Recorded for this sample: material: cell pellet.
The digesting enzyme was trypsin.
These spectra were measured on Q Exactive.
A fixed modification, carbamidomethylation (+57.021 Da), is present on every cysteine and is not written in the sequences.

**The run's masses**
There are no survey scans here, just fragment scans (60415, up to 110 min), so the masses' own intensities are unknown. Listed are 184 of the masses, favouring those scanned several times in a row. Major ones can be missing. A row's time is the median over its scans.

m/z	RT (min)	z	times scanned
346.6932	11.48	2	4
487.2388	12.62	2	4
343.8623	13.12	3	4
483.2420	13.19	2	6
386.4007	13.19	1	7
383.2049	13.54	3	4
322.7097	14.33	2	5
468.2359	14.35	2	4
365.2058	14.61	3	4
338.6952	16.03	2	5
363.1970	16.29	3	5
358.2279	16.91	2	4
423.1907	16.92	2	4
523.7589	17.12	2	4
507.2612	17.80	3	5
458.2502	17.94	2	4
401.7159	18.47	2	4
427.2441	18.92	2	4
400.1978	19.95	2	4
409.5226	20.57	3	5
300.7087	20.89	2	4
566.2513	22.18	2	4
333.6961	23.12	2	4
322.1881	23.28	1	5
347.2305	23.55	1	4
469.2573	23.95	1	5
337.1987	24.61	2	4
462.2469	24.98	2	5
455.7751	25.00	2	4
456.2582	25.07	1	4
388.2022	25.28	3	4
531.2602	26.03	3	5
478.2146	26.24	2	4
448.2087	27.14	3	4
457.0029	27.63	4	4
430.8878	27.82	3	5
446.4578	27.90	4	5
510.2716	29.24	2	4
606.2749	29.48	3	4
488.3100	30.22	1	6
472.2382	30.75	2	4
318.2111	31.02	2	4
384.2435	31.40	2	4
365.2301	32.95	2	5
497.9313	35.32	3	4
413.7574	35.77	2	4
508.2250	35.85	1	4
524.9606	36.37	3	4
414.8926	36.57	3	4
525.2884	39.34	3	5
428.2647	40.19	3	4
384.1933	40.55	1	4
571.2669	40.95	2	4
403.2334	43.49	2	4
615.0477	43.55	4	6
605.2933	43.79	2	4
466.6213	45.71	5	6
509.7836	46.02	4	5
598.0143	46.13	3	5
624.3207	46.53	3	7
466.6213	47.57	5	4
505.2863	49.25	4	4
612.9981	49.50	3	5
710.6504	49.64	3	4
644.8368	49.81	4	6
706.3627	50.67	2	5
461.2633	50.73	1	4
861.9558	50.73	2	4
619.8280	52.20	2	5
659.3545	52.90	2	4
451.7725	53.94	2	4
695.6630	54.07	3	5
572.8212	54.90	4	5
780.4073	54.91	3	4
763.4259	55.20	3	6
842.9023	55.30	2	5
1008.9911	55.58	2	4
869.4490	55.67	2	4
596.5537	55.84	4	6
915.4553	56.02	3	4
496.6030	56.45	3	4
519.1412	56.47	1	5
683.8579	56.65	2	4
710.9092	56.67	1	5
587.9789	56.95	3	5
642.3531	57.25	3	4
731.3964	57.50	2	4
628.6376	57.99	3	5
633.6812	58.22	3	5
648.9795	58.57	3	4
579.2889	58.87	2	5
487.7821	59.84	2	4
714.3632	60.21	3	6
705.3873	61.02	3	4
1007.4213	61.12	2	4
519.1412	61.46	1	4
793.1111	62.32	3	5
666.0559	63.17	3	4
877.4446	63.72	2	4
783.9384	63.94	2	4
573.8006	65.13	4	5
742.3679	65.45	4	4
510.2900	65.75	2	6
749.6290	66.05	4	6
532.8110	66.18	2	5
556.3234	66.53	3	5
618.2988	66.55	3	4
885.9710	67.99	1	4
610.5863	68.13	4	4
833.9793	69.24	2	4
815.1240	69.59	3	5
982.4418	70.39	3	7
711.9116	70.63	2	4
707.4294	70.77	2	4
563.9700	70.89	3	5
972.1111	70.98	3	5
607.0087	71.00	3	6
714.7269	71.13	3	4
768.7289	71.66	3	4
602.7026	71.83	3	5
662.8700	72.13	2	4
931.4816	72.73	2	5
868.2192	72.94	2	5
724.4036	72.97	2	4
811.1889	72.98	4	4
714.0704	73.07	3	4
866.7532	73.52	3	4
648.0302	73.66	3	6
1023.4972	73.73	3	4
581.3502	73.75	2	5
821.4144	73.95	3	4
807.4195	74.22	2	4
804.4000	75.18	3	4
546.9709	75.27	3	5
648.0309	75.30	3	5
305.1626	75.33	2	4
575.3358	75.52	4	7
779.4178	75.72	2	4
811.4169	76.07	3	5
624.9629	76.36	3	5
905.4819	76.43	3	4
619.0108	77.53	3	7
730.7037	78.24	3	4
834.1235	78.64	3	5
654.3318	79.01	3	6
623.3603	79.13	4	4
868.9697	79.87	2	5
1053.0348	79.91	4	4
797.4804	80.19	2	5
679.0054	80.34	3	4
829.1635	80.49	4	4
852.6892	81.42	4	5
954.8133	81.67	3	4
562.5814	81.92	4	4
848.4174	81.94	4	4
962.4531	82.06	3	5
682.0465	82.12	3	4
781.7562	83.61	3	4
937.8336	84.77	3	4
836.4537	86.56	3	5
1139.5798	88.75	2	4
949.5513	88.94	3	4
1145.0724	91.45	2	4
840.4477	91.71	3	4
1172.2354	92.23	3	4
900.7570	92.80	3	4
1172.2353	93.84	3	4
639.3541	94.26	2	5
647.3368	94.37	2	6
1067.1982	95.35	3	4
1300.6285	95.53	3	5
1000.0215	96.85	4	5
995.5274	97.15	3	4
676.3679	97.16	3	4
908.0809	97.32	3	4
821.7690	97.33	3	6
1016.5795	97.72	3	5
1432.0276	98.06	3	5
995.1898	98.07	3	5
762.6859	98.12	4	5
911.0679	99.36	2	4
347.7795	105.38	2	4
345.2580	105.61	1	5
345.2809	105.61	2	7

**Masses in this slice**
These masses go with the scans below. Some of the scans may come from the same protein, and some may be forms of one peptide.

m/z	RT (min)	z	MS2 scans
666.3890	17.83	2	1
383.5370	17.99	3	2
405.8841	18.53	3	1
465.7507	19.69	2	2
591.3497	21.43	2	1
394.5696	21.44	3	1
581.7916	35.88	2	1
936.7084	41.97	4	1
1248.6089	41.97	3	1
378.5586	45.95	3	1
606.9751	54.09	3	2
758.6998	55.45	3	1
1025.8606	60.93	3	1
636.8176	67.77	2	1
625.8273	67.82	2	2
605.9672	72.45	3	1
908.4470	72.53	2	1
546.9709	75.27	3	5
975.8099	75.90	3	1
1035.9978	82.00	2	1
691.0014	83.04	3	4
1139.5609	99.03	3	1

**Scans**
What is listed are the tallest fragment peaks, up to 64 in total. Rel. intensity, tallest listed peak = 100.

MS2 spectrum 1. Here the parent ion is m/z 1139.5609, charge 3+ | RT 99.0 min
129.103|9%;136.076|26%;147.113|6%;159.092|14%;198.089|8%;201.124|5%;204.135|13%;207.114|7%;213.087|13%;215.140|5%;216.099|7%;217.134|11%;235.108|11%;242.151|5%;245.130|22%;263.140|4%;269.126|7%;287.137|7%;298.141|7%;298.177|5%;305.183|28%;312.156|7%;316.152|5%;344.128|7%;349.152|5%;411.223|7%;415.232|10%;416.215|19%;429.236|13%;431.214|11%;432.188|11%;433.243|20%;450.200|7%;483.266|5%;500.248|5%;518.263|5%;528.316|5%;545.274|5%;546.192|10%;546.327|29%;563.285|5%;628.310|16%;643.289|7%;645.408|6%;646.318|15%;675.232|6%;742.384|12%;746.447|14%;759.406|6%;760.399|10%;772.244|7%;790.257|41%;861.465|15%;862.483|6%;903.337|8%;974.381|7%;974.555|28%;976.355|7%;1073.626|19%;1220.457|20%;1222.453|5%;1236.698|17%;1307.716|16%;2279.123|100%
Marked peaks: y1-18 at 129.103, imm(Y) at 136.076, y1 at 147.113, imm(W) at 159.092, internal NT-18 at 198.089, internal TV at 201.124, y2 at 204.135, a2 at 207.114, internal PD at 213.087, internal TI at 215.140, internal NT at 216.099, internal PF-28 at 217.134, b2 at 235.108, internal IQ at 242.151, internal PF at 245.130, internal YV at 263.140, internal ANT-18 at 269.126, internal ANT at 287.137, internal DTV-18 at 298.141, y3 at 305.183, internal DTV at 316.152, internal PDM at 344.128, b3 at 349.152, y4-18 at 415.232, y4-17 at 416.215, internal VIDT at 429.236, b4-18 at 432.188, y4 at 433.243, b4 at 450.200, y5-18 at 528.316, b5-18 at 545.274, internal PDMSD at 546.192, y5 at 546.327, b5 at 563.285, internal PFWPD at 643.289, b6-18 at 646.318, internal PDMSDE at 675.232, y7 at 746.447, b7-18 at 759.406, y8 at 861.465, y9 at 974.555, y10 at 1073.626, y11 at 1236.698, y12 at 1307.716
Matches:
1. YANTITLPFWPDMSDEDIAYVIDTVIQTGK [99%]

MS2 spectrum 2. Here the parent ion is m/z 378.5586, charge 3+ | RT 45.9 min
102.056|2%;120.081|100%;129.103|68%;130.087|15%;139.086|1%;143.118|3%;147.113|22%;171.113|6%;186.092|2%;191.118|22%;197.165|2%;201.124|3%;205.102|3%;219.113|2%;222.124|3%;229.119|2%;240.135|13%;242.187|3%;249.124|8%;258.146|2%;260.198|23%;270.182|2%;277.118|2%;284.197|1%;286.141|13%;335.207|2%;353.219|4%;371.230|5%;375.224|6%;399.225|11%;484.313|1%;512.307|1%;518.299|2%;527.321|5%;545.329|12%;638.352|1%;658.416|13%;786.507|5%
Marked peaks: imm(E) at 102.056, imm(F) at 120.081, y1-18 at 129.103, y1-17 at 130.087, internal LG-28 at 143.118, y1 at 147.113, internal LG at 171.113, a2 at 191.118, internal LD-28 at 201.124, b2 at 219.113, internal LD at 229.119, internal EK-18 at 240.135, y2-18 at 242.187, internal FE-28 at 249.124, internal EK at 258.146, y2 at 260.198, internal FE at 277.118, internal LGL at 284.197, internal GLD at 286.141, internal EKL-18 at 353.219, internal EKL at 371.230, y3 at 375.224, internal LGLD at 399.225, internal FEKL at 518.299, y5-18 at 527.321, y5 at 545.329, y6 at 658.416, y7 at 786.507
Matches:
1. AFEKLGLDLK [99%]

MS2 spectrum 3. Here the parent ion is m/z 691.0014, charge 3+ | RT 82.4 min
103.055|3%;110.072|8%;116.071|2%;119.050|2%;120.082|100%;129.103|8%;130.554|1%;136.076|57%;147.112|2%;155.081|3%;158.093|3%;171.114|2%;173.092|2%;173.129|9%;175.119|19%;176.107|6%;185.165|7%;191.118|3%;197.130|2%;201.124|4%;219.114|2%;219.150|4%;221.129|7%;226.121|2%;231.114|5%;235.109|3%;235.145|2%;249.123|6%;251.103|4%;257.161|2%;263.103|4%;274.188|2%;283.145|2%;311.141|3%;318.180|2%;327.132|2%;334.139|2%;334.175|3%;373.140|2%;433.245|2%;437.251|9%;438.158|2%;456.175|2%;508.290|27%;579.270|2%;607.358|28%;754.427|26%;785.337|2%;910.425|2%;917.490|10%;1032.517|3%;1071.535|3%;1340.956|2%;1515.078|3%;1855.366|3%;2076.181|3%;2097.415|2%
Marked peaks: imm(F) at 120.082, imm(Y) at 136.076, internal AT-18 at 155.081, y1-17 at 158.093, internal VA at 171.114, internal AT at 173.092, internal TV-28 at 173.129, y1 at 175.119, internal AF-28 at 191.118, internal TV at 201.124, internal AF at 219.114, a2 at 221.129, b2-18 at 231.114, internal AY at 235.109, b2 at 249.123, y2-17 at 257.161, internal FD at 263.103, y2 at 274.188, internal YF-28 at 283.145, internal YF at 311.141, internal FVA at 318.180, internal AFD at 334.139, internal VAY at 334.175, internal VAYV at 433.245, y3 at 437.251, y4 at 508.290, y5 at 607.358, y6 at 754.427, y7 at 917.490, y8 at 1032.517
Matches:
1. FTVEGDATAFDYFVAYVR [99%]

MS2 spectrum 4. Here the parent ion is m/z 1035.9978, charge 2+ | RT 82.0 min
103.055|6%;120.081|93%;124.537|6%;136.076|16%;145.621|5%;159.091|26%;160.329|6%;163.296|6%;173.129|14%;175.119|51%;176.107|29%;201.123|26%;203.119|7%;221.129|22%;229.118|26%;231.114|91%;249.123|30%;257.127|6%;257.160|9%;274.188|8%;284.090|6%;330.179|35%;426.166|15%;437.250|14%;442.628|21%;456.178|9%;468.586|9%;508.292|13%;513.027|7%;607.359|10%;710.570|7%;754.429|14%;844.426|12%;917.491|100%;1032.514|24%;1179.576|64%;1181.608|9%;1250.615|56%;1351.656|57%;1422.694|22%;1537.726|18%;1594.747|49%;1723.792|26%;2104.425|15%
Same neutral mass as scan 3, at another charge and at about the same time. The peaks in common include that scan's y1, y2, y3, y4, y5, y6, y7 and y8.
Marked peaks: imm(F) at 120.081, imm(Y) at 136.076, internal TV-28 at 173.129, y1 at 175.119, internal TV at 201.123, a2 at 221.129, internal VE at 229.118, b2-18 at 231.114, b2 at 249.123, y2-17 at 257.160, y2 at 274.188, b3-18 at 330.179, internal FDY at 426.166, y3 at 437.250, y4 at 508.292, y5 at 607.359, y6 at 754.429, y7 at 917.491, y8 at 1032.514, y9 at 1179.576, y10 at 1250.615, y11 at 1351.656, y12 at 1422.694, y13 at 1537.726, y14 at 1594.747, y15 at 1723.792
Matches:
1. FTVEGDATAFDYFVAYVR [99%]

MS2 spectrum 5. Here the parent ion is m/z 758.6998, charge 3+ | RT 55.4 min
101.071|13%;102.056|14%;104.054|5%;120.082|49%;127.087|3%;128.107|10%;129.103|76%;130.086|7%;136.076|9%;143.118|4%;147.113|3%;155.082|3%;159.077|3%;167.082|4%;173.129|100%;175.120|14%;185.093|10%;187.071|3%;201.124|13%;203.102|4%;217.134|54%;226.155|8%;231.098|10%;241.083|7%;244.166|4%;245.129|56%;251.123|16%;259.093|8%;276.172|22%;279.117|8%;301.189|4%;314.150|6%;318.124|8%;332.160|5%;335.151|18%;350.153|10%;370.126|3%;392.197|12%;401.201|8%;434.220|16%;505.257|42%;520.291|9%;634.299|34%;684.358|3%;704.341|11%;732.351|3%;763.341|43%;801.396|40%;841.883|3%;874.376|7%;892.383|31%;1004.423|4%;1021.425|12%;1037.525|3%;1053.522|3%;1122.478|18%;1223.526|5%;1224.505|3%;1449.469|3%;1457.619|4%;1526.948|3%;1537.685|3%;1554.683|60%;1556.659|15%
Marked peaks: imm(E) at 102.056, imm(F) at 120.082, internal PS-18 at 167.082, a2 at 173.129, y1 at 175.120, internal PS at 185.093, b2 at 201.124, internal TT at 203.102, internal PF-28 at 217.134, internal KP at 226.155, internal TE at 231.098, internal EE-18 at 241.083, internal PF at 245.129, internal EE at 259.093, internal FK at 276.172, internal PSF-18 at 314.150, y2-17 at 318.124, internal PSF at 332.160, y2 at 335.151, internal PFF at 392.197, y3 at 434.220, y4 at 505.257, internal PFFK at 520.291, y5 at 634.299, y6 at 763.341, y14^2 at 841.883, y7-18 at 874.376, y7 at 892.383, y8 at 1021.425, y9 at 1122.478, y10 at 1223.526, y12 at 1457.619, y13 at 1554.683
Matches:
1. TVPFFKPSFTTEEEEAVCR [99%]

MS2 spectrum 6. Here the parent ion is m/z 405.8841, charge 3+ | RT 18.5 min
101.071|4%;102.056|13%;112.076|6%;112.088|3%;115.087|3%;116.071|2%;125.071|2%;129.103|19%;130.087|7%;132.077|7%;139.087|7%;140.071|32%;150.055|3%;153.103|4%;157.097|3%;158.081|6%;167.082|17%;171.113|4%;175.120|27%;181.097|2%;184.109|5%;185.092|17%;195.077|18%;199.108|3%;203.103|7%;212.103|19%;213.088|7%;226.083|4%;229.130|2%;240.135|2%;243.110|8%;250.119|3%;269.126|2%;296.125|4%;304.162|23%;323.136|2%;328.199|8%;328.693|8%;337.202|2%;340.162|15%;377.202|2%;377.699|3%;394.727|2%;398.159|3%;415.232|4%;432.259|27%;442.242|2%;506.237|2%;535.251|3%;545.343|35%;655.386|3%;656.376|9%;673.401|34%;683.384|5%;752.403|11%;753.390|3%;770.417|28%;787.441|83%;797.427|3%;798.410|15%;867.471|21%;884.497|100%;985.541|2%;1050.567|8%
Marked peaks: imm(Q) at 101.071, a1 at 102.056, imm(R-17) at 112.088, internal TP-28 at 171.113, y1 at 175.120, internal TP-18 at 181.097, internal PN-28 at 184.109, internal TP at 199.108, a2 at 203.103, internal PN at 212.103, b2-18 at 213.088, internal NQ at 243.110, y2 at 304.162, y5-18^2 at 328.199, y5-17^2 at 328.693, y5^2 at 337.202, internal PNQ at 340.162, y3-17 at 415.232, y3 at 432.259, y4 at 545.343, y5-18 at 655.386, y5-17 at 656.376, y5 at 673.401, y6-17 at 770.417, y6 at 787.441, y7-17 at 867.471, y7 at 884.497, y8 at 985.541
Matches:
1. ETTPNQLKER [99%]

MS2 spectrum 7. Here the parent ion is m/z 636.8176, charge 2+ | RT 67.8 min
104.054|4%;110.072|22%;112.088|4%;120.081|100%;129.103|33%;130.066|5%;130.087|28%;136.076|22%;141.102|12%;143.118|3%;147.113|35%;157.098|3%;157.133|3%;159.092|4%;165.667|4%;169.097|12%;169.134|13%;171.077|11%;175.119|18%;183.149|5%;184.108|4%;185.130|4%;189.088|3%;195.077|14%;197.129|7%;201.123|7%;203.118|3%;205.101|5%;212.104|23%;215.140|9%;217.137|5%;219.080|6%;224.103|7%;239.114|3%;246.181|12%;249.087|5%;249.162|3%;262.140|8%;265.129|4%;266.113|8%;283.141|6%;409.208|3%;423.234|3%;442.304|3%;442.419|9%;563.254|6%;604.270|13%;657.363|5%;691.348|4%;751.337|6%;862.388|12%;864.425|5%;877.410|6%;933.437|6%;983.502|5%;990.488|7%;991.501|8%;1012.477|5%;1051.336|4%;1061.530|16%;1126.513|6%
Marked peaks: imm(F) at 120.081, y1-18 at 129.103, y1-17 at 130.087, internal PA-28 at 141.102, y1 at 147.113, internal AL-28 at 157.133, internal PA at 169.097, a2 at 184.108, internal AL at 185.130, b2-17 at 195.077, b2 at 212.104, y2 at 262.140, b3-18 at 265.129, b3-17 at 266.113, b3 at 283.141, y3 at 409.208, b6 at 604.270, b7 at 751.337, b8 at 864.425, y7 at 877.410, y8 at 990.488, y9 at 1061.530, b10 at 1126.513
Matches:
1. NPALADFLFDK with a sodium ion in place of a proton (+21.982 Da); the site is not settled [90%]

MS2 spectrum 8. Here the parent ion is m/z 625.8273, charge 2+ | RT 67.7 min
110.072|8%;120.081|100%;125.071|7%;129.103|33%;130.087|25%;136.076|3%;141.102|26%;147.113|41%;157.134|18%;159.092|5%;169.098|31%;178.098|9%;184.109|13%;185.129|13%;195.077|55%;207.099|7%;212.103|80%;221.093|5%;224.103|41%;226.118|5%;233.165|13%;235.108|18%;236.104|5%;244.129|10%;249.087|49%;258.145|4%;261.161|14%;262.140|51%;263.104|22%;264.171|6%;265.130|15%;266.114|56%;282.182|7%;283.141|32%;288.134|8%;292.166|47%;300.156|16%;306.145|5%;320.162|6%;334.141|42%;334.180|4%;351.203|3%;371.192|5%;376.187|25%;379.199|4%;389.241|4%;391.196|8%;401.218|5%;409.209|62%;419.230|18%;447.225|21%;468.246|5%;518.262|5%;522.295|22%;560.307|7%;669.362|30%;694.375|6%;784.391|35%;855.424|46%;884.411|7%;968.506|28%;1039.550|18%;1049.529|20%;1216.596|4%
Against scan 7, this peptide measures about 21.98 Da lighter. Shared peaks include that scan's b2, b3, y1, y2 and y3. Moved by the same mass: scan 7's y7 to 855.424, y8 to 968.506, y9 to 1039.550.
Marked peaks: imm(F) at 120.081, y1-18 at 129.103, y1-17 at 130.087, internal PA-28 at 141.102, y1 at 147.113, internal AL-28 at 157.134, internal PA at 169.098, a2 at 184.109, internal AL at 185.129, b2-17 at 195.077, b2 at 212.103, internal FL-28 at 233.165, internal DF-28 at 235.108, y2-18 at 244.129, internal FL at 261.161, y2 at 262.140, internal DF at 263.104, b3-18 at 265.130, b3-17 at 266.114, internal PAL at 282.182, b3 at 283.141, internal LAD at 300.156, internal ADF at 334.141, internal ALAD at 371.192, internal DFL at 376.187, b4-17 at 379.199, y3-18 at 391.196, y3 at 409.209, internal LADF at 447.225, internal PALAD at 468.246, y4 at 522.295, y5 at 669.362, y6 at 784.391, y7 at 855.424, y8 at 968.506, y9 at 1039.550
Matches:
1. NPALADFLFDK [99%]

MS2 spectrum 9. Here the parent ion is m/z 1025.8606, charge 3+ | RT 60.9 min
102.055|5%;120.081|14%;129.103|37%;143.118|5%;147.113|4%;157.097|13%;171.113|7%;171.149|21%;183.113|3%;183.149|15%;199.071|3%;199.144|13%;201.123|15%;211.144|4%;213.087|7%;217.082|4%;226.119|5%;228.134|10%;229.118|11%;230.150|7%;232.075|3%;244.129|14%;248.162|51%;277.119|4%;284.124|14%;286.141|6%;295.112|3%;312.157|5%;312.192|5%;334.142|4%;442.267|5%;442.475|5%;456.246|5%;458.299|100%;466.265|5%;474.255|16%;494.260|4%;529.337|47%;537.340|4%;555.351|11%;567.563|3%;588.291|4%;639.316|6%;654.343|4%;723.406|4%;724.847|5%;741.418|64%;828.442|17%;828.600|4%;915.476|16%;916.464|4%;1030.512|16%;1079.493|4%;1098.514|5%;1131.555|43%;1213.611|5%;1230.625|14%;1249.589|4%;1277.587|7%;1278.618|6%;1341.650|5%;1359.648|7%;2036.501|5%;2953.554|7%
Marked peaks: imm(E) at 102.055, imm(F) at 120.081, y1-18 at 129.103, internal GL-28 at 143.118, y1 at 147.113, internal GV at 157.097, internal GL at 171.113, a2 at 171.149, internal VT-18 at 183.113, internal PI-28 at 183.149, internal TD-18 at 199.071, b2 at 199.144, internal VT at 201.123, internal PI at 211.144, internal PD at 213.087, internal TD at 217.082, internal IN at 228.134, internal VE at 229.118, y2-18 at 230.150, internal DK at 244.129, y2 at 248.162, internal FE at 277.119, internal PDA at 284.124, internal GVE at 286.141, internal M[+15.9949]F at 295.112, internal PIT at 312.192, internal FEG at 334.142, b4 at 442.267, y4 at 458.299, internal PDAPI at 494.260, y5 at 529.337, b5-18 at 537.340, b5 at 555.351, b11^2 at 639.316, y7-18 at 723.406, y7 at 741.418, y8 at 828.442, y9 at 915.476, y10 at 1030.512, y11 at 1131.555, y12 at 1230.625, y13-18 at 1341.650
Matches:
1. VVDKINQM[+15.9949]FEGLGLGVEVTDSSPDAPITK [99%]

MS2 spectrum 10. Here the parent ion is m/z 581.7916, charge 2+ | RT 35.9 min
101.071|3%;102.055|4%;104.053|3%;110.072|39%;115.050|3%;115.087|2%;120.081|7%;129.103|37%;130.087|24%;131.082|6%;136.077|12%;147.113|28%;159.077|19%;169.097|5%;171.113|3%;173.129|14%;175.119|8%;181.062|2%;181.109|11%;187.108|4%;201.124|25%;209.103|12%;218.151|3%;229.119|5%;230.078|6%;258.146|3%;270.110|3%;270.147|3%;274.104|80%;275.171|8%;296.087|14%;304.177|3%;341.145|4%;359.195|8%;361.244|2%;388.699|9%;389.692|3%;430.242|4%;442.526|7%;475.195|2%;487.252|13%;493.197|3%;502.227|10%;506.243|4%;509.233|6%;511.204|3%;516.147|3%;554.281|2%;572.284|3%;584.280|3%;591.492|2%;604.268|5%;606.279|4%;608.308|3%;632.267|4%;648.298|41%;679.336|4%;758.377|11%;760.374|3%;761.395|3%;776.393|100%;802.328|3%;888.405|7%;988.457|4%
Marked peaks: y1-18 at 129.103, y1-17 at 130.087, a2 at 131.082, y1 at 147.113, b2 at 159.077, internal PA at 169.097, internal AV at 171.113, y2-17 at 201.124, y2 at 218.151, internal DI at 229.119, y3-17 at 258.146, b3 at 274.104, y3 at 275.171, y8^2 at 388.699, internal PAVPD[+21.9819] at 502.227, y5 at 509.233, y6 at 608.308, y7 at 679.336, y8-18 at 758.377, y8 at 776.393, b9 at 888.405
Matches:
1. TGDIPAVPDGAK + a sodium ion in place of a proton (+21.982 Da) (site open) [90%]

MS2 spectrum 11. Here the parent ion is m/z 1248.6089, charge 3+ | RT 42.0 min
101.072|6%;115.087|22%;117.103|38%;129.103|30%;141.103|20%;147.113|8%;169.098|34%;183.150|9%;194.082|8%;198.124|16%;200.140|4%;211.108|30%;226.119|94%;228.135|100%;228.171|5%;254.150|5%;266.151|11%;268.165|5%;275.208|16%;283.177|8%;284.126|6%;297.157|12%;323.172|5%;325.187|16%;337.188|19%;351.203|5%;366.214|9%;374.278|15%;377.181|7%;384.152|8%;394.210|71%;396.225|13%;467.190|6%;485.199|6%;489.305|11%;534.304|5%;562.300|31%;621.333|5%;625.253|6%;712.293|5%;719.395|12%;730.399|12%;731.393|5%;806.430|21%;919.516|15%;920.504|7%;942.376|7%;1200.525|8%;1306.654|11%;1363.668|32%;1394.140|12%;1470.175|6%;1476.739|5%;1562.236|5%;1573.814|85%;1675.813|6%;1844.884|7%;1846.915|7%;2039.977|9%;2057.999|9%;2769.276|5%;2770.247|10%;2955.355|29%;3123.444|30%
Marked peaks: imm(Q) at 101.072, y1-18 at 129.103, internal PA-28 at 141.103, y1 at 147.113, internal PA at 169.098, internal QP-28 at 198.124, a2 at 200.140, b2-17 at 211.108, internal QP at 226.119, b2 at 228.135, internal VK at 228.171, internal PAP at 266.151, internal PLG at 268.165, y2 at 275.208, internal PGE at 284.126, internal QPA at 297.157, internal PQP at 323.172, b3 at 325.187, internal PAPA at 337.188, y3 at 374.278, internal PDGN at 384.152, internal QPAP at 394.210, b4 at 396.225, internal PDGNT at 485.199, y4 at 489.305, internal PAPQPA at 562.300, b6 at 621.333, y6 at 719.395, y7 at 806.430, y8 at 919.516, y12 at 1306.654, y13 at 1363.668, y28^2 at 1394.140, y14 at 1476.739, y32^2 at 1562.236, y15 at 1573.814, y20-18 at 2039.977, y20 at 2057.999, y28-18 at 2769.276, y28-17 at 2770.247, y30 at 2955.355, y32 at 3123.444
Matches:
1. VQPAPQPAPAPGESGNTSPDGNTPLGGTNDLSTEDVKK [90%]

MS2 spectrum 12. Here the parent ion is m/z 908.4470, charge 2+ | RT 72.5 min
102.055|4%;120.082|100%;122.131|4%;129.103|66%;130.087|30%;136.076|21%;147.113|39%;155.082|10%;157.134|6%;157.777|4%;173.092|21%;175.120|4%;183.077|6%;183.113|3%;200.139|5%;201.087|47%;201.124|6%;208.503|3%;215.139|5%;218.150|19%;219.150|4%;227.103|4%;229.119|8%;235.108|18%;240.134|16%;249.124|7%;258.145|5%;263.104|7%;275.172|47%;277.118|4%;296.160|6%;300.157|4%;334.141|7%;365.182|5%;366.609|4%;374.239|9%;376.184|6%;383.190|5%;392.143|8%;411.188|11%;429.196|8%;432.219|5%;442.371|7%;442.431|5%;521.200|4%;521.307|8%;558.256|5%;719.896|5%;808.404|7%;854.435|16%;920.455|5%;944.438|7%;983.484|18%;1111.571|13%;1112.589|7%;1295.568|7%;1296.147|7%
Marked peaks: a1 at 102.055, imm(F) at 120.082, y1-18 at 129.103, y1-17 at 130.087, y1 at 147.113, a2 at 173.092, b2-18 at 183.077, y2-18 at 200.139, b2 at 201.087, y2-17 at 201.124, y2 at 218.150, internal LD at 229.119, internal DF-28 at 235.108, internal FE-28 at 249.124, y3-17 at 258.145, internal DF at 263.104, y3 at 275.172, internal FE at 277.118, b3-18 at 296.160, internal ALD at 300.157, internal FAD at 334.141, y4 at 374.239, internal LDF at 376.184, internal DFE at 392.143, b4-18 at 411.188, b4 at 429.196, y5 at 521.307, b5-18 at 558.256, y14^2 at 808.404, y8 at 854.435, b8-18 at 944.438, y9 at 983.484, y10 at 1111.571, b11 at 1295.568
Matches:
1. EALDFEKEFADFVGAK [99%]

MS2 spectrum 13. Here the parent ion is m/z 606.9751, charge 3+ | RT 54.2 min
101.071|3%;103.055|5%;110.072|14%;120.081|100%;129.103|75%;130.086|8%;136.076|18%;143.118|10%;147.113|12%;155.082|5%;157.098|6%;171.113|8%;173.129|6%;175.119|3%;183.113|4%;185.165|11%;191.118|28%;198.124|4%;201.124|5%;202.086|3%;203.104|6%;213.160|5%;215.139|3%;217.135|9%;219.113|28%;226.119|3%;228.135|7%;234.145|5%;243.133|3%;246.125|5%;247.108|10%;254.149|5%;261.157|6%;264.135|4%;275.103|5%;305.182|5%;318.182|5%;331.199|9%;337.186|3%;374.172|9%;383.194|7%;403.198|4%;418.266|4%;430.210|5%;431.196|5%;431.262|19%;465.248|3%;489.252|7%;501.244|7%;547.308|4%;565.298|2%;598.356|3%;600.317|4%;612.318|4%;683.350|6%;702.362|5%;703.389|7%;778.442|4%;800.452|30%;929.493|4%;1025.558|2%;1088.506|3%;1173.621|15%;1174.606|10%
Marked peaks: a1 at 101.071, imm(H) at 110.072, imm(F) at 120.081, y1-18 at 129.103, y1-17 at 130.086, imm(Y) at 136.076, y1 at 147.113, y3-18^2 at 157.098, internal GVA at 228.135, y2 at 234.145, a2 at 264.135, b2-17 at 275.103, y3 at 331.199, b4-18 at 430.210, b4-17 at 431.196, b5-18 at 501.244, y5 at 565.298, b6-18 at 600.317, y6 at 702.362, y10 at 1088.506
Matches:
1. QYGVAVIEDAAHSFPSK [90%]
Apparently also in the isolation window: FAVLSKPFEPGVELSAK, charge 3, m/z 607.01; its peaks: b2 at 219.113, y3 at 305.182, b3 at 318.182, y4 at 418.266, y5 at 547.308, y8 at 800.452, y9 at 929.493, y11 at 1173.621

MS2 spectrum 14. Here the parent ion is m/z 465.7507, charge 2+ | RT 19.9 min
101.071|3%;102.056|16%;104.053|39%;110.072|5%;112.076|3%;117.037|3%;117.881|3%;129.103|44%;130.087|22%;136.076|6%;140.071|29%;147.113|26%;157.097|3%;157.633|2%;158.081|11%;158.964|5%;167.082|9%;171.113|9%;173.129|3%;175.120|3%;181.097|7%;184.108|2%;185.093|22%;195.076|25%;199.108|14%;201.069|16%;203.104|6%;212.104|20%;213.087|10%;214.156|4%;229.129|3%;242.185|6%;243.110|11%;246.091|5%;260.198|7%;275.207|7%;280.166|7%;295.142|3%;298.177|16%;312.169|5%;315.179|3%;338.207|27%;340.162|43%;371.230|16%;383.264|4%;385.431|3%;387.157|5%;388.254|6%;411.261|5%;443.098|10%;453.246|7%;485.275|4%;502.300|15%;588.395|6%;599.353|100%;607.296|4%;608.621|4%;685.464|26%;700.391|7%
Against scan 6, this peptide measures about 285.14 Da lighter. Moved by the same mass: that scan's y3 to 147.113 (y1 here), y4 to 260.198 (y2 here), y5 to 388.254 (y3 here), y6 to 502.300 (y4 here), y7 to 599.353 (y5 here).
Marked peaks: imm(Q) at 101.071, a1 at 102.056, y1-18 at 129.103, y1-17 at 130.087, y1 at 147.113, a2 at 203.104, b2-18 at 213.087, y2-18 at 242.185, y2 at 260.198, internal PNQ at 340.162, y3-17 at 371.230, y3 at 388.254, internal PNQL at 453.246, y4-17 at 485.275, y4 at 502.300, y5 at 599.353
Matches:
1. ETTPNQLK [99%]

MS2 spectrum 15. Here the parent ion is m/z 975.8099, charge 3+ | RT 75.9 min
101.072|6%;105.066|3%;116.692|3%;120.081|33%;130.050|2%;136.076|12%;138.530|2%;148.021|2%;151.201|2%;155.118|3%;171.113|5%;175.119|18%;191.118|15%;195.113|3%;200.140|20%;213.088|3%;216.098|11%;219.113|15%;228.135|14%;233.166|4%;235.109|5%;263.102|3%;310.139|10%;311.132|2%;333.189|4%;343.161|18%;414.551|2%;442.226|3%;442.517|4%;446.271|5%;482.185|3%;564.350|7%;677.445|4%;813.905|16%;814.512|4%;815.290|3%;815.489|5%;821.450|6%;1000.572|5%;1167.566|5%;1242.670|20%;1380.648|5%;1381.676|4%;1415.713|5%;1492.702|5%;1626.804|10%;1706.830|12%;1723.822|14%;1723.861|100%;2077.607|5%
Marked peaks: imm(Q) at 101.072, imm(F) at 120.081, imm(Y) at 136.076, y1 at 175.119, a2 at 191.118, internal PP at 195.113, internal PD at 213.088, internal SQ at 216.098, b2 at 219.113, internal FS at 235.109, internal DF at 263.102, internal PPD at 310.139, internal PPDGD at 482.185, y4 at 564.350, y14^2 at 813.905, y7 at 1000.572, y10 at 1242.670, y14 at 1626.804, y15-17 at 1706.830, y15 at 1723.861
Matches:
1. AFSQYDFLQTPPDGDGNAWHLYLLR picked at isotope +1 [90%]

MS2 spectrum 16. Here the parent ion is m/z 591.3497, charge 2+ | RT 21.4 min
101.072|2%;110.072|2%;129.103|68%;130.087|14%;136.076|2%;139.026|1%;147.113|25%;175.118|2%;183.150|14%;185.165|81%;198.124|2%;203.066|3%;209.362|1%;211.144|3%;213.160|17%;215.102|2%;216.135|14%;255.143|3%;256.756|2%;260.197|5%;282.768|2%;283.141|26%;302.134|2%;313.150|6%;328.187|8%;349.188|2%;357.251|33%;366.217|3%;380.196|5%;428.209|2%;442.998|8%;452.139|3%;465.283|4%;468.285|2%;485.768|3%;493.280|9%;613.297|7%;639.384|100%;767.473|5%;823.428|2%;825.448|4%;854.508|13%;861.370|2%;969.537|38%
Marked peaks: imm(Q) at 101.072, y1-18 at 129.103, y1-17 at 130.087, y1 at 147.113, internal PI-28 at 183.150, a2 at 185.165, internal SK-18 at 198.124, internal DS at 203.066, internal PI at 211.144, b2 at 213.160, internal VD at 215.102, internal SK at 216.135, y2 at 260.197, internal PGQ at 283.141, internal VDS at 302.134, b3 at 328.187, y3 at 357.251, internal PGQP at 380.196, y4-17 at 468.285, internal PGQPI at 493.280, y6 at 639.384, y7 at 767.473, b8 at 825.448, y8 at 854.508, y9 at 969.537
Matches:
1. LVDSKPGQPIK [99%]

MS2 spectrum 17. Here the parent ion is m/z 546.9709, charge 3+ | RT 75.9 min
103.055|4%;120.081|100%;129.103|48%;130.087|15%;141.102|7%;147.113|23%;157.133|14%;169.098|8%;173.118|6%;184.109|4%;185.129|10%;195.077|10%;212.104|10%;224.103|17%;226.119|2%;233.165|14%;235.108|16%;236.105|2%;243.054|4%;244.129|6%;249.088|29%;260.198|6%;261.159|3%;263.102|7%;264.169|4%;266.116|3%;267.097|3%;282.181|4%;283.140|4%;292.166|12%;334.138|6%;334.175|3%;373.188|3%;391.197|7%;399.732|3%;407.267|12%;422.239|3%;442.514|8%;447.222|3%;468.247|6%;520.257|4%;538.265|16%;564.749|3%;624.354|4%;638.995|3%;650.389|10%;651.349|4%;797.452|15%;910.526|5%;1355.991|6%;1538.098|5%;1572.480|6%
Relative to scan 8, the neutral mass is about 388.25 Da heavier. Recurring here: that scan's b2, b3 and y1. Shifted by that mass: that scan's y2 to 650.389 (y5 here), y3 to 797.452 (y6 here), y4 to 910.526 (y7 here).
Marked peaks: imm(F) at 120.081, y1-18 at 129.103, y1-17 at 130.087, internal PA-28 at 141.102, y1 at 147.113, internal AL-28 at 157.133, internal PA at 169.098, a2 at 184.109, internal AL at 185.129, b2-17 at 195.077, b2 at 212.104, internal FL-28 at 233.165, internal DF-28 at 235.108, internal DK at 244.129, y2 at 260.198, internal FL at 261.159, internal DF at 263.102, b3-17 at 266.116, internal PAL at 282.181, b3 at 283.140, internal ADF at 334.138, internal FDK at 391.197, y3 at 407.267, internal LADF at 447.222, internal PALAD at 468.247, internal FDKF at 538.265, y5 at 650.389, y6 at 797.452, y7 at 910.526
Matches:
1. NPALADFLFDKFIK [99%]

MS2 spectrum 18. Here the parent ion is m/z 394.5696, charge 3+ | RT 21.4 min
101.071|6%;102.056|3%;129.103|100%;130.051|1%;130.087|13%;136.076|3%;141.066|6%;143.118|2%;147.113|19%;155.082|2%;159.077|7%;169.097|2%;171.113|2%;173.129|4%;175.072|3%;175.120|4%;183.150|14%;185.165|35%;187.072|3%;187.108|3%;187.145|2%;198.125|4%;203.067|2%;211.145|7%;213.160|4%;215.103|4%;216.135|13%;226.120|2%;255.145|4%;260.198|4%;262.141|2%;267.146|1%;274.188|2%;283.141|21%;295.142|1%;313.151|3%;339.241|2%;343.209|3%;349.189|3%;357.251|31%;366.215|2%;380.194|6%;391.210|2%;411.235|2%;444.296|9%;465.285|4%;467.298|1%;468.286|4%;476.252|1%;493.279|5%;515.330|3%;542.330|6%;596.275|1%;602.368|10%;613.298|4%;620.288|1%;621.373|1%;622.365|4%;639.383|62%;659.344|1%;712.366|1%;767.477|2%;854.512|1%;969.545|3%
The same neutral mass as scan 16, in a different charge state and at about the same time. Shared peaks include scan 16's b2, y1, y2, y3, y6, y7, y8 and y9.
Marked peaks: imm(Q) at 101.071, y1-18 at 129.103, y1-17 at 130.087, y1 at 147.113, a2 at 185.165, b2 at 213.160, y2 at 260.198, internal PGQ at 283.141, y3-18 at 339.241, y3 at 357.251, internal PGQP at 380.194, internal KPGQ at 411.235, y4-18 at 467.298, y4-17 at 468.286, internal PGQPI at 493.279, y5 at 542.330, y6 at 639.383, y7 at 767.477, y8 at 854.512, y9 at 969.545
Matches:
1. LVDSKPGQPIK [99%]

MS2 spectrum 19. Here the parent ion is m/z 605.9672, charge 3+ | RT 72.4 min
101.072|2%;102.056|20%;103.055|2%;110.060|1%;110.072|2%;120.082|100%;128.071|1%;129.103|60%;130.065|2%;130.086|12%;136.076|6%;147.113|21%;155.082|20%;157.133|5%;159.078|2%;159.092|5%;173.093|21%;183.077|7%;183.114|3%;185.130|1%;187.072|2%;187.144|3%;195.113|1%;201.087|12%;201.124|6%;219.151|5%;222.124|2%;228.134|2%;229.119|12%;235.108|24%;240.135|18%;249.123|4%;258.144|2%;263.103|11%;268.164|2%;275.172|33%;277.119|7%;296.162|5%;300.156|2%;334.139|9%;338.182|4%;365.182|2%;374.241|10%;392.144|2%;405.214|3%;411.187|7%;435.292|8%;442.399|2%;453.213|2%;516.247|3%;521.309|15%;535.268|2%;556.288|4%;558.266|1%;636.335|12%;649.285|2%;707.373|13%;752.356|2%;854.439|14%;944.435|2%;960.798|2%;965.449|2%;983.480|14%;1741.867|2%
The same neutral mass as scan 12, at another charge and at about the same time. The peaks in common include that scan's b2, y1, y3, y4, y5, y8 and y9.
Marked peaks: a1 at 102.056, imm(F) at 120.082, y1-18 at 129.103, y1-17 at 130.086, y1 at 147.113, internal AL-28 at 157.133, internal AD-28 at 159.078, a2 at 173.093, b2-18 at 183.077, internal AL at 185.130, internal AD at 187.072, b2 at 201.087, y2-17 at 201.124, internal VGA at 228.134, internal LD at 229.119, internal DF-28 at 235.108, internal FE-28 at 249.123, y3-17 at 258.144, internal DF at 263.103, y3 at 275.172, internal FE at 277.119, b3-18 at 296.162, internal ALD at 300.156, internal FAD at 334.139, y4 at 374.241, internal DFE at 392.144, internal FEK at 405.214, b4-18 at 411.187, y5 at 521.309, y10^2 at 556.288, y6 at 636.335, y7 at 707.373, y8 at 854.439, b8-18 at 944.435, y9 at 983.480
Matches:
1. EALDFEKEFADFVGAK [99%]

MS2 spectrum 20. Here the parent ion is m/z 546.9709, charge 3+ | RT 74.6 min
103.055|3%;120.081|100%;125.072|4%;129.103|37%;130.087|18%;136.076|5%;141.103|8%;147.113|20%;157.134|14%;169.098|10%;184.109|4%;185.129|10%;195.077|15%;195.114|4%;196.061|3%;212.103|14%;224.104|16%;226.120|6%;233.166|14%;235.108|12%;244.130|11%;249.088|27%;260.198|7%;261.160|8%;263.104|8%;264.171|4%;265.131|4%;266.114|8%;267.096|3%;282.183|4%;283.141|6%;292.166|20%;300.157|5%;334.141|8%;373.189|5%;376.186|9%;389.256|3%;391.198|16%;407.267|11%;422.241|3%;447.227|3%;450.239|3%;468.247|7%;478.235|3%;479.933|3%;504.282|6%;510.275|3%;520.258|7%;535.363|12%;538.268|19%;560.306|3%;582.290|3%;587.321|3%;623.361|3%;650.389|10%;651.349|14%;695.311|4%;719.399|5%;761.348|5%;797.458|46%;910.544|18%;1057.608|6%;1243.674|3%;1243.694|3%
The same precursor as scan 17. Shared peaks include that scan's b2, b3, y1, y2, y3, y5, y6 and y7.
Marked peaks: imm(F) at 120.081, y1-18 at 129.103, y1-17 at 130.087, internal PA-28 at 141.103, y1 at 147.113, internal AL-28 at 157.134, internal PA at 169.098, a2 at 184.109, internal AL at 185.129, b2-17 at 195.077, b2 at 212.103, internal FL-28 at 233.166, internal DF-28 at 235.108, internal DK at 244.130, y2 at 260.198, internal FL at 261.160, internal DF at 263.104, b3-18 at 265.131, b3-17 at 266.114, internal PAL at 282.183, b3 at 283.141, internal LAD at 300.157, internal ADF at 334.141, internal DFL at 376.186, y3-18 at 389.256, internal FDK at 391.198, y3 at 407.267, internal LADF at 447.227, b5-17 at 450.239, internal PALAD at 468.247, internal LFDK at 504.282, y4 at 535.363, internal FDKF at 538.268, b6 at 582.290, y5 at 650.389, y6 at 797.458, y7 at 910.544, y8 at 1057.608, y10 at 1243.674
Matches:
1. NPALADFLFDKFIK [99%]

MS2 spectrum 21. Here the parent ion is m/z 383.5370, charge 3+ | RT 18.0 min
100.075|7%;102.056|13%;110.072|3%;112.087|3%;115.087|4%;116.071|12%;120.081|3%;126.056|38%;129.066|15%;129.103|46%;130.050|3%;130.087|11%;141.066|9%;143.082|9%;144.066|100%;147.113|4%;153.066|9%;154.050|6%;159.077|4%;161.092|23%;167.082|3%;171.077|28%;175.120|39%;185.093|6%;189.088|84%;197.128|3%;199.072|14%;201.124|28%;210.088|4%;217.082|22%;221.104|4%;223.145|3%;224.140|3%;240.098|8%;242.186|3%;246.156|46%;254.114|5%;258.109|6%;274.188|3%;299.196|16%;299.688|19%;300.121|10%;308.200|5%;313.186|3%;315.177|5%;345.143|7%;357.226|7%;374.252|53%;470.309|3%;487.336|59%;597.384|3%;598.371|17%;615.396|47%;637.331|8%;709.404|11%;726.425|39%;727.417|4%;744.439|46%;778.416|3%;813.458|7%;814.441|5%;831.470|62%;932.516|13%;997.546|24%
Marked peaks: imm(E) at 102.056, imm(R-17) at 112.087, y1 at 175.120, a2 at 189.088, b2-18 at 199.072, b2 at 217.082, internal EQ-18 at 240.098, internal LK at 242.186, y2 at 246.156, internal EQ at 258.109, y5-17^2 at 299.688, b3-18 at 300.121, y5^2 at 308.200, internal SEQ at 345.143, y3-17 at 357.226, y3 at 374.252, y4-17 at 470.309, y4 at 487.336, y5-17 at 598.371, y5 at 615.396, y6-18 at 726.425, y6-17 at 727.417, y6 at 744.439, y7-18 at 813.458, y7-17 at 814.441, y7 at 831.470, y8 at 932.516
Matches:
1. DTTSEQLKAR [99%]

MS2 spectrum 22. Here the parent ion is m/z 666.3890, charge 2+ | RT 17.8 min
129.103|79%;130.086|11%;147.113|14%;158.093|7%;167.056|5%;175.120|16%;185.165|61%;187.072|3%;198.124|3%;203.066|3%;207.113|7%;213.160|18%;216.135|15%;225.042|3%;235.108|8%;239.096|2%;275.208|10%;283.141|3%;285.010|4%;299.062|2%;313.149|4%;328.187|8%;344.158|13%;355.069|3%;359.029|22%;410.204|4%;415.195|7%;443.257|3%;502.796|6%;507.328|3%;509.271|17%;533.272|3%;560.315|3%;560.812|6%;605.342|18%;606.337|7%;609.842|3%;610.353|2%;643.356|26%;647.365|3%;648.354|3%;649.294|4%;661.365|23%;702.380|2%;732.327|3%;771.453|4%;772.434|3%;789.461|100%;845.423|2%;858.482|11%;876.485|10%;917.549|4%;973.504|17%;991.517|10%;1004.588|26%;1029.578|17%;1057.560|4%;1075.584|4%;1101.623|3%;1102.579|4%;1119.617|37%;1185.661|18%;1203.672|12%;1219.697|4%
Marked peaks: none
Matches: no reliable match

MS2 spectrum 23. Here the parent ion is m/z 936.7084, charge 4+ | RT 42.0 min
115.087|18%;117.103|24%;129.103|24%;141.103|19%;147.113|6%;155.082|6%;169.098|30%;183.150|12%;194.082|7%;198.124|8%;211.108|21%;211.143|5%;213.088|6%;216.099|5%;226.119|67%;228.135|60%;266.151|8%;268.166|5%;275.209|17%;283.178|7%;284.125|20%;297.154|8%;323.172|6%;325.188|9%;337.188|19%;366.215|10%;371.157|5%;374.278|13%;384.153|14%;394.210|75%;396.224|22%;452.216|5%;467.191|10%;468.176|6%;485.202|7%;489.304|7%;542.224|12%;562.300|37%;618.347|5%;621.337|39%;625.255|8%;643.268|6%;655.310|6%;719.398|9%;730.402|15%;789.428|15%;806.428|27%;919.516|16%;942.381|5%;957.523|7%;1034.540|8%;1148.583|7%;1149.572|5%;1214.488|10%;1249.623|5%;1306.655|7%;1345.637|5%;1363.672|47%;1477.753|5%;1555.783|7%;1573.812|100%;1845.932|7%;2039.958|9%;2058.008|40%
The same neutral mass as scan 11, at another charge and at about the same time. Recurring here: scan 11's y4, y6, y7, y8, y12, y13, y15 and y20.
Marked peaks: y1-18 at 129.103, internal PA-28 at 141.103, y1 at 147.113, internal PG at 155.082, internal PA at 169.098, internal PL-28 at 183.150, internal QP-28 at 198.124, b2-17 at 211.108, internal PL at 211.143, internal PD at 213.088, internal NT at 216.099, internal QP at 226.119, b2 at 228.135, internal PAP at 266.151, internal PLG at 268.166, y2 at 275.209, internal PGE at 284.125, internal PQP at 323.172, b3 at 325.188, internal PAPA at 337.188, internal PGES at 371.157, y3 at 374.278, internal PDGN at 384.153, internal QPAP at 394.210, b4 at 396.224, internal PAPGE at 452.216, internal PDGNT at 485.202, y4 at 489.304, internal PGESGN at 542.224, internal PAPQPA at 562.300, y5 at 618.347, b6 at 621.337, y6 at 719.398, b8 at 789.428, y7 at 806.428, y8 at 919.516, b10 at 957.523, y9 at 1034.540, y10 at 1148.583, y11 at 1249.623, y12 at 1306.655, y27^2 at 1345.637, y13 at 1363.672, y15 at 1573.812, y18 at 1845.932, y20 at 2058.008
Matches:
1. VQPAPQPAPAPGESGNTSPDGNTPLGGTNDLSTEDVKK [99%]

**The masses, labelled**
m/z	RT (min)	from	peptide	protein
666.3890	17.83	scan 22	no label	-
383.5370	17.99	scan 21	DTTSEQLKAR	VpsA (A0A191VM26)
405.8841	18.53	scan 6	ETTPNQLKER	VpsA (A0A191VM26)
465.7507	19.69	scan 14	ETTPNQLK	VpsA (A0A191VM26)
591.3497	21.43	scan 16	LVDSKPGQPIK	VpsA (A0A191VM26)
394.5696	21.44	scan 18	LVDSKPGQPIK	VpsA (A0A191VM26)
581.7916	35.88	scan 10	TGDIPAVPDGAK with a sodium ion in place of a proton (+21.982 Da); the site is not settled	VpsA (A0A191VM26)
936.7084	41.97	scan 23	VQPAPQPAPAPGESGNTSPDGNTPLGGTNDLSTEDVKK	VpsA (A0A191VM26)
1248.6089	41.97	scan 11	VQPAPQPAPAPGESGNTSPDGNTPLGGTNDLSTEDVKK	VpsA (A0A191VM26)
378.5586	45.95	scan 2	AFEKLGLDLK	VpsA (A0A191VM26)
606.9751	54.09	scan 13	QYGVAVIEDAAHSFPSK	spsC
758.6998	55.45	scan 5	TVPFFKPSFTTEEEEAVCR	spsC
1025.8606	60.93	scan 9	VVDKINQM[+15.9949]FEGLGLGVEVTDSSPDAPITK	VpsA (A0A191VM26)
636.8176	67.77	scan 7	NPALADFLFDK plus a sodium ion in place of a proton (+21.982 Da), site not determined	VpsA (A0A191VM26)
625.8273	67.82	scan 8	NPALADFLFDK	VpsA (A0A191VM26)
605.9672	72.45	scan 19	EALDFEKEFADFVGAK	spsC
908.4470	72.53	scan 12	EALDFEKEFADFVGAK	spsC
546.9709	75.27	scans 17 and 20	NPALADFLFDKFIK	VpsA (A0A191VM26)
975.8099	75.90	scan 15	AFSQYDFLQTPPDGDGNAWHLYLLR picked at isotope +1	spsC
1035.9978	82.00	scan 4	FTVEGDATAFDYFVAYVR	VpsA (A0A191VM26)
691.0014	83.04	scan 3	FTVEGDATAFDYFVAYVR	VpsA (A0A191VM26)
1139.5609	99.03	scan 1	YANTITLPFWPDMSDEDIAYVIDTVIQTGK	spsC

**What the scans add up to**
- Scans 1, 5, 12, 13, 15 and 19: 5 peptides of DegT/DnrJ/EryC1/StrS aminotransferase family protein (spsC, A0A0B7GWZ4, Treponema phagedenis). These scans cover residues 5-23, 35-50, 149-165, 275-299 and 354-383 of its 387 residues.
- Scans 2, 3, 4, 6, 7, 8, 9, 10, 11, 14, 16, 17, 18, 20, 21 and 23: 11 peptides of VpsA (A0A191VM26, Treponema phagedenis). These scans cover residues 37-113, 119-132, 140-172 and 174-201 of its 215 residues.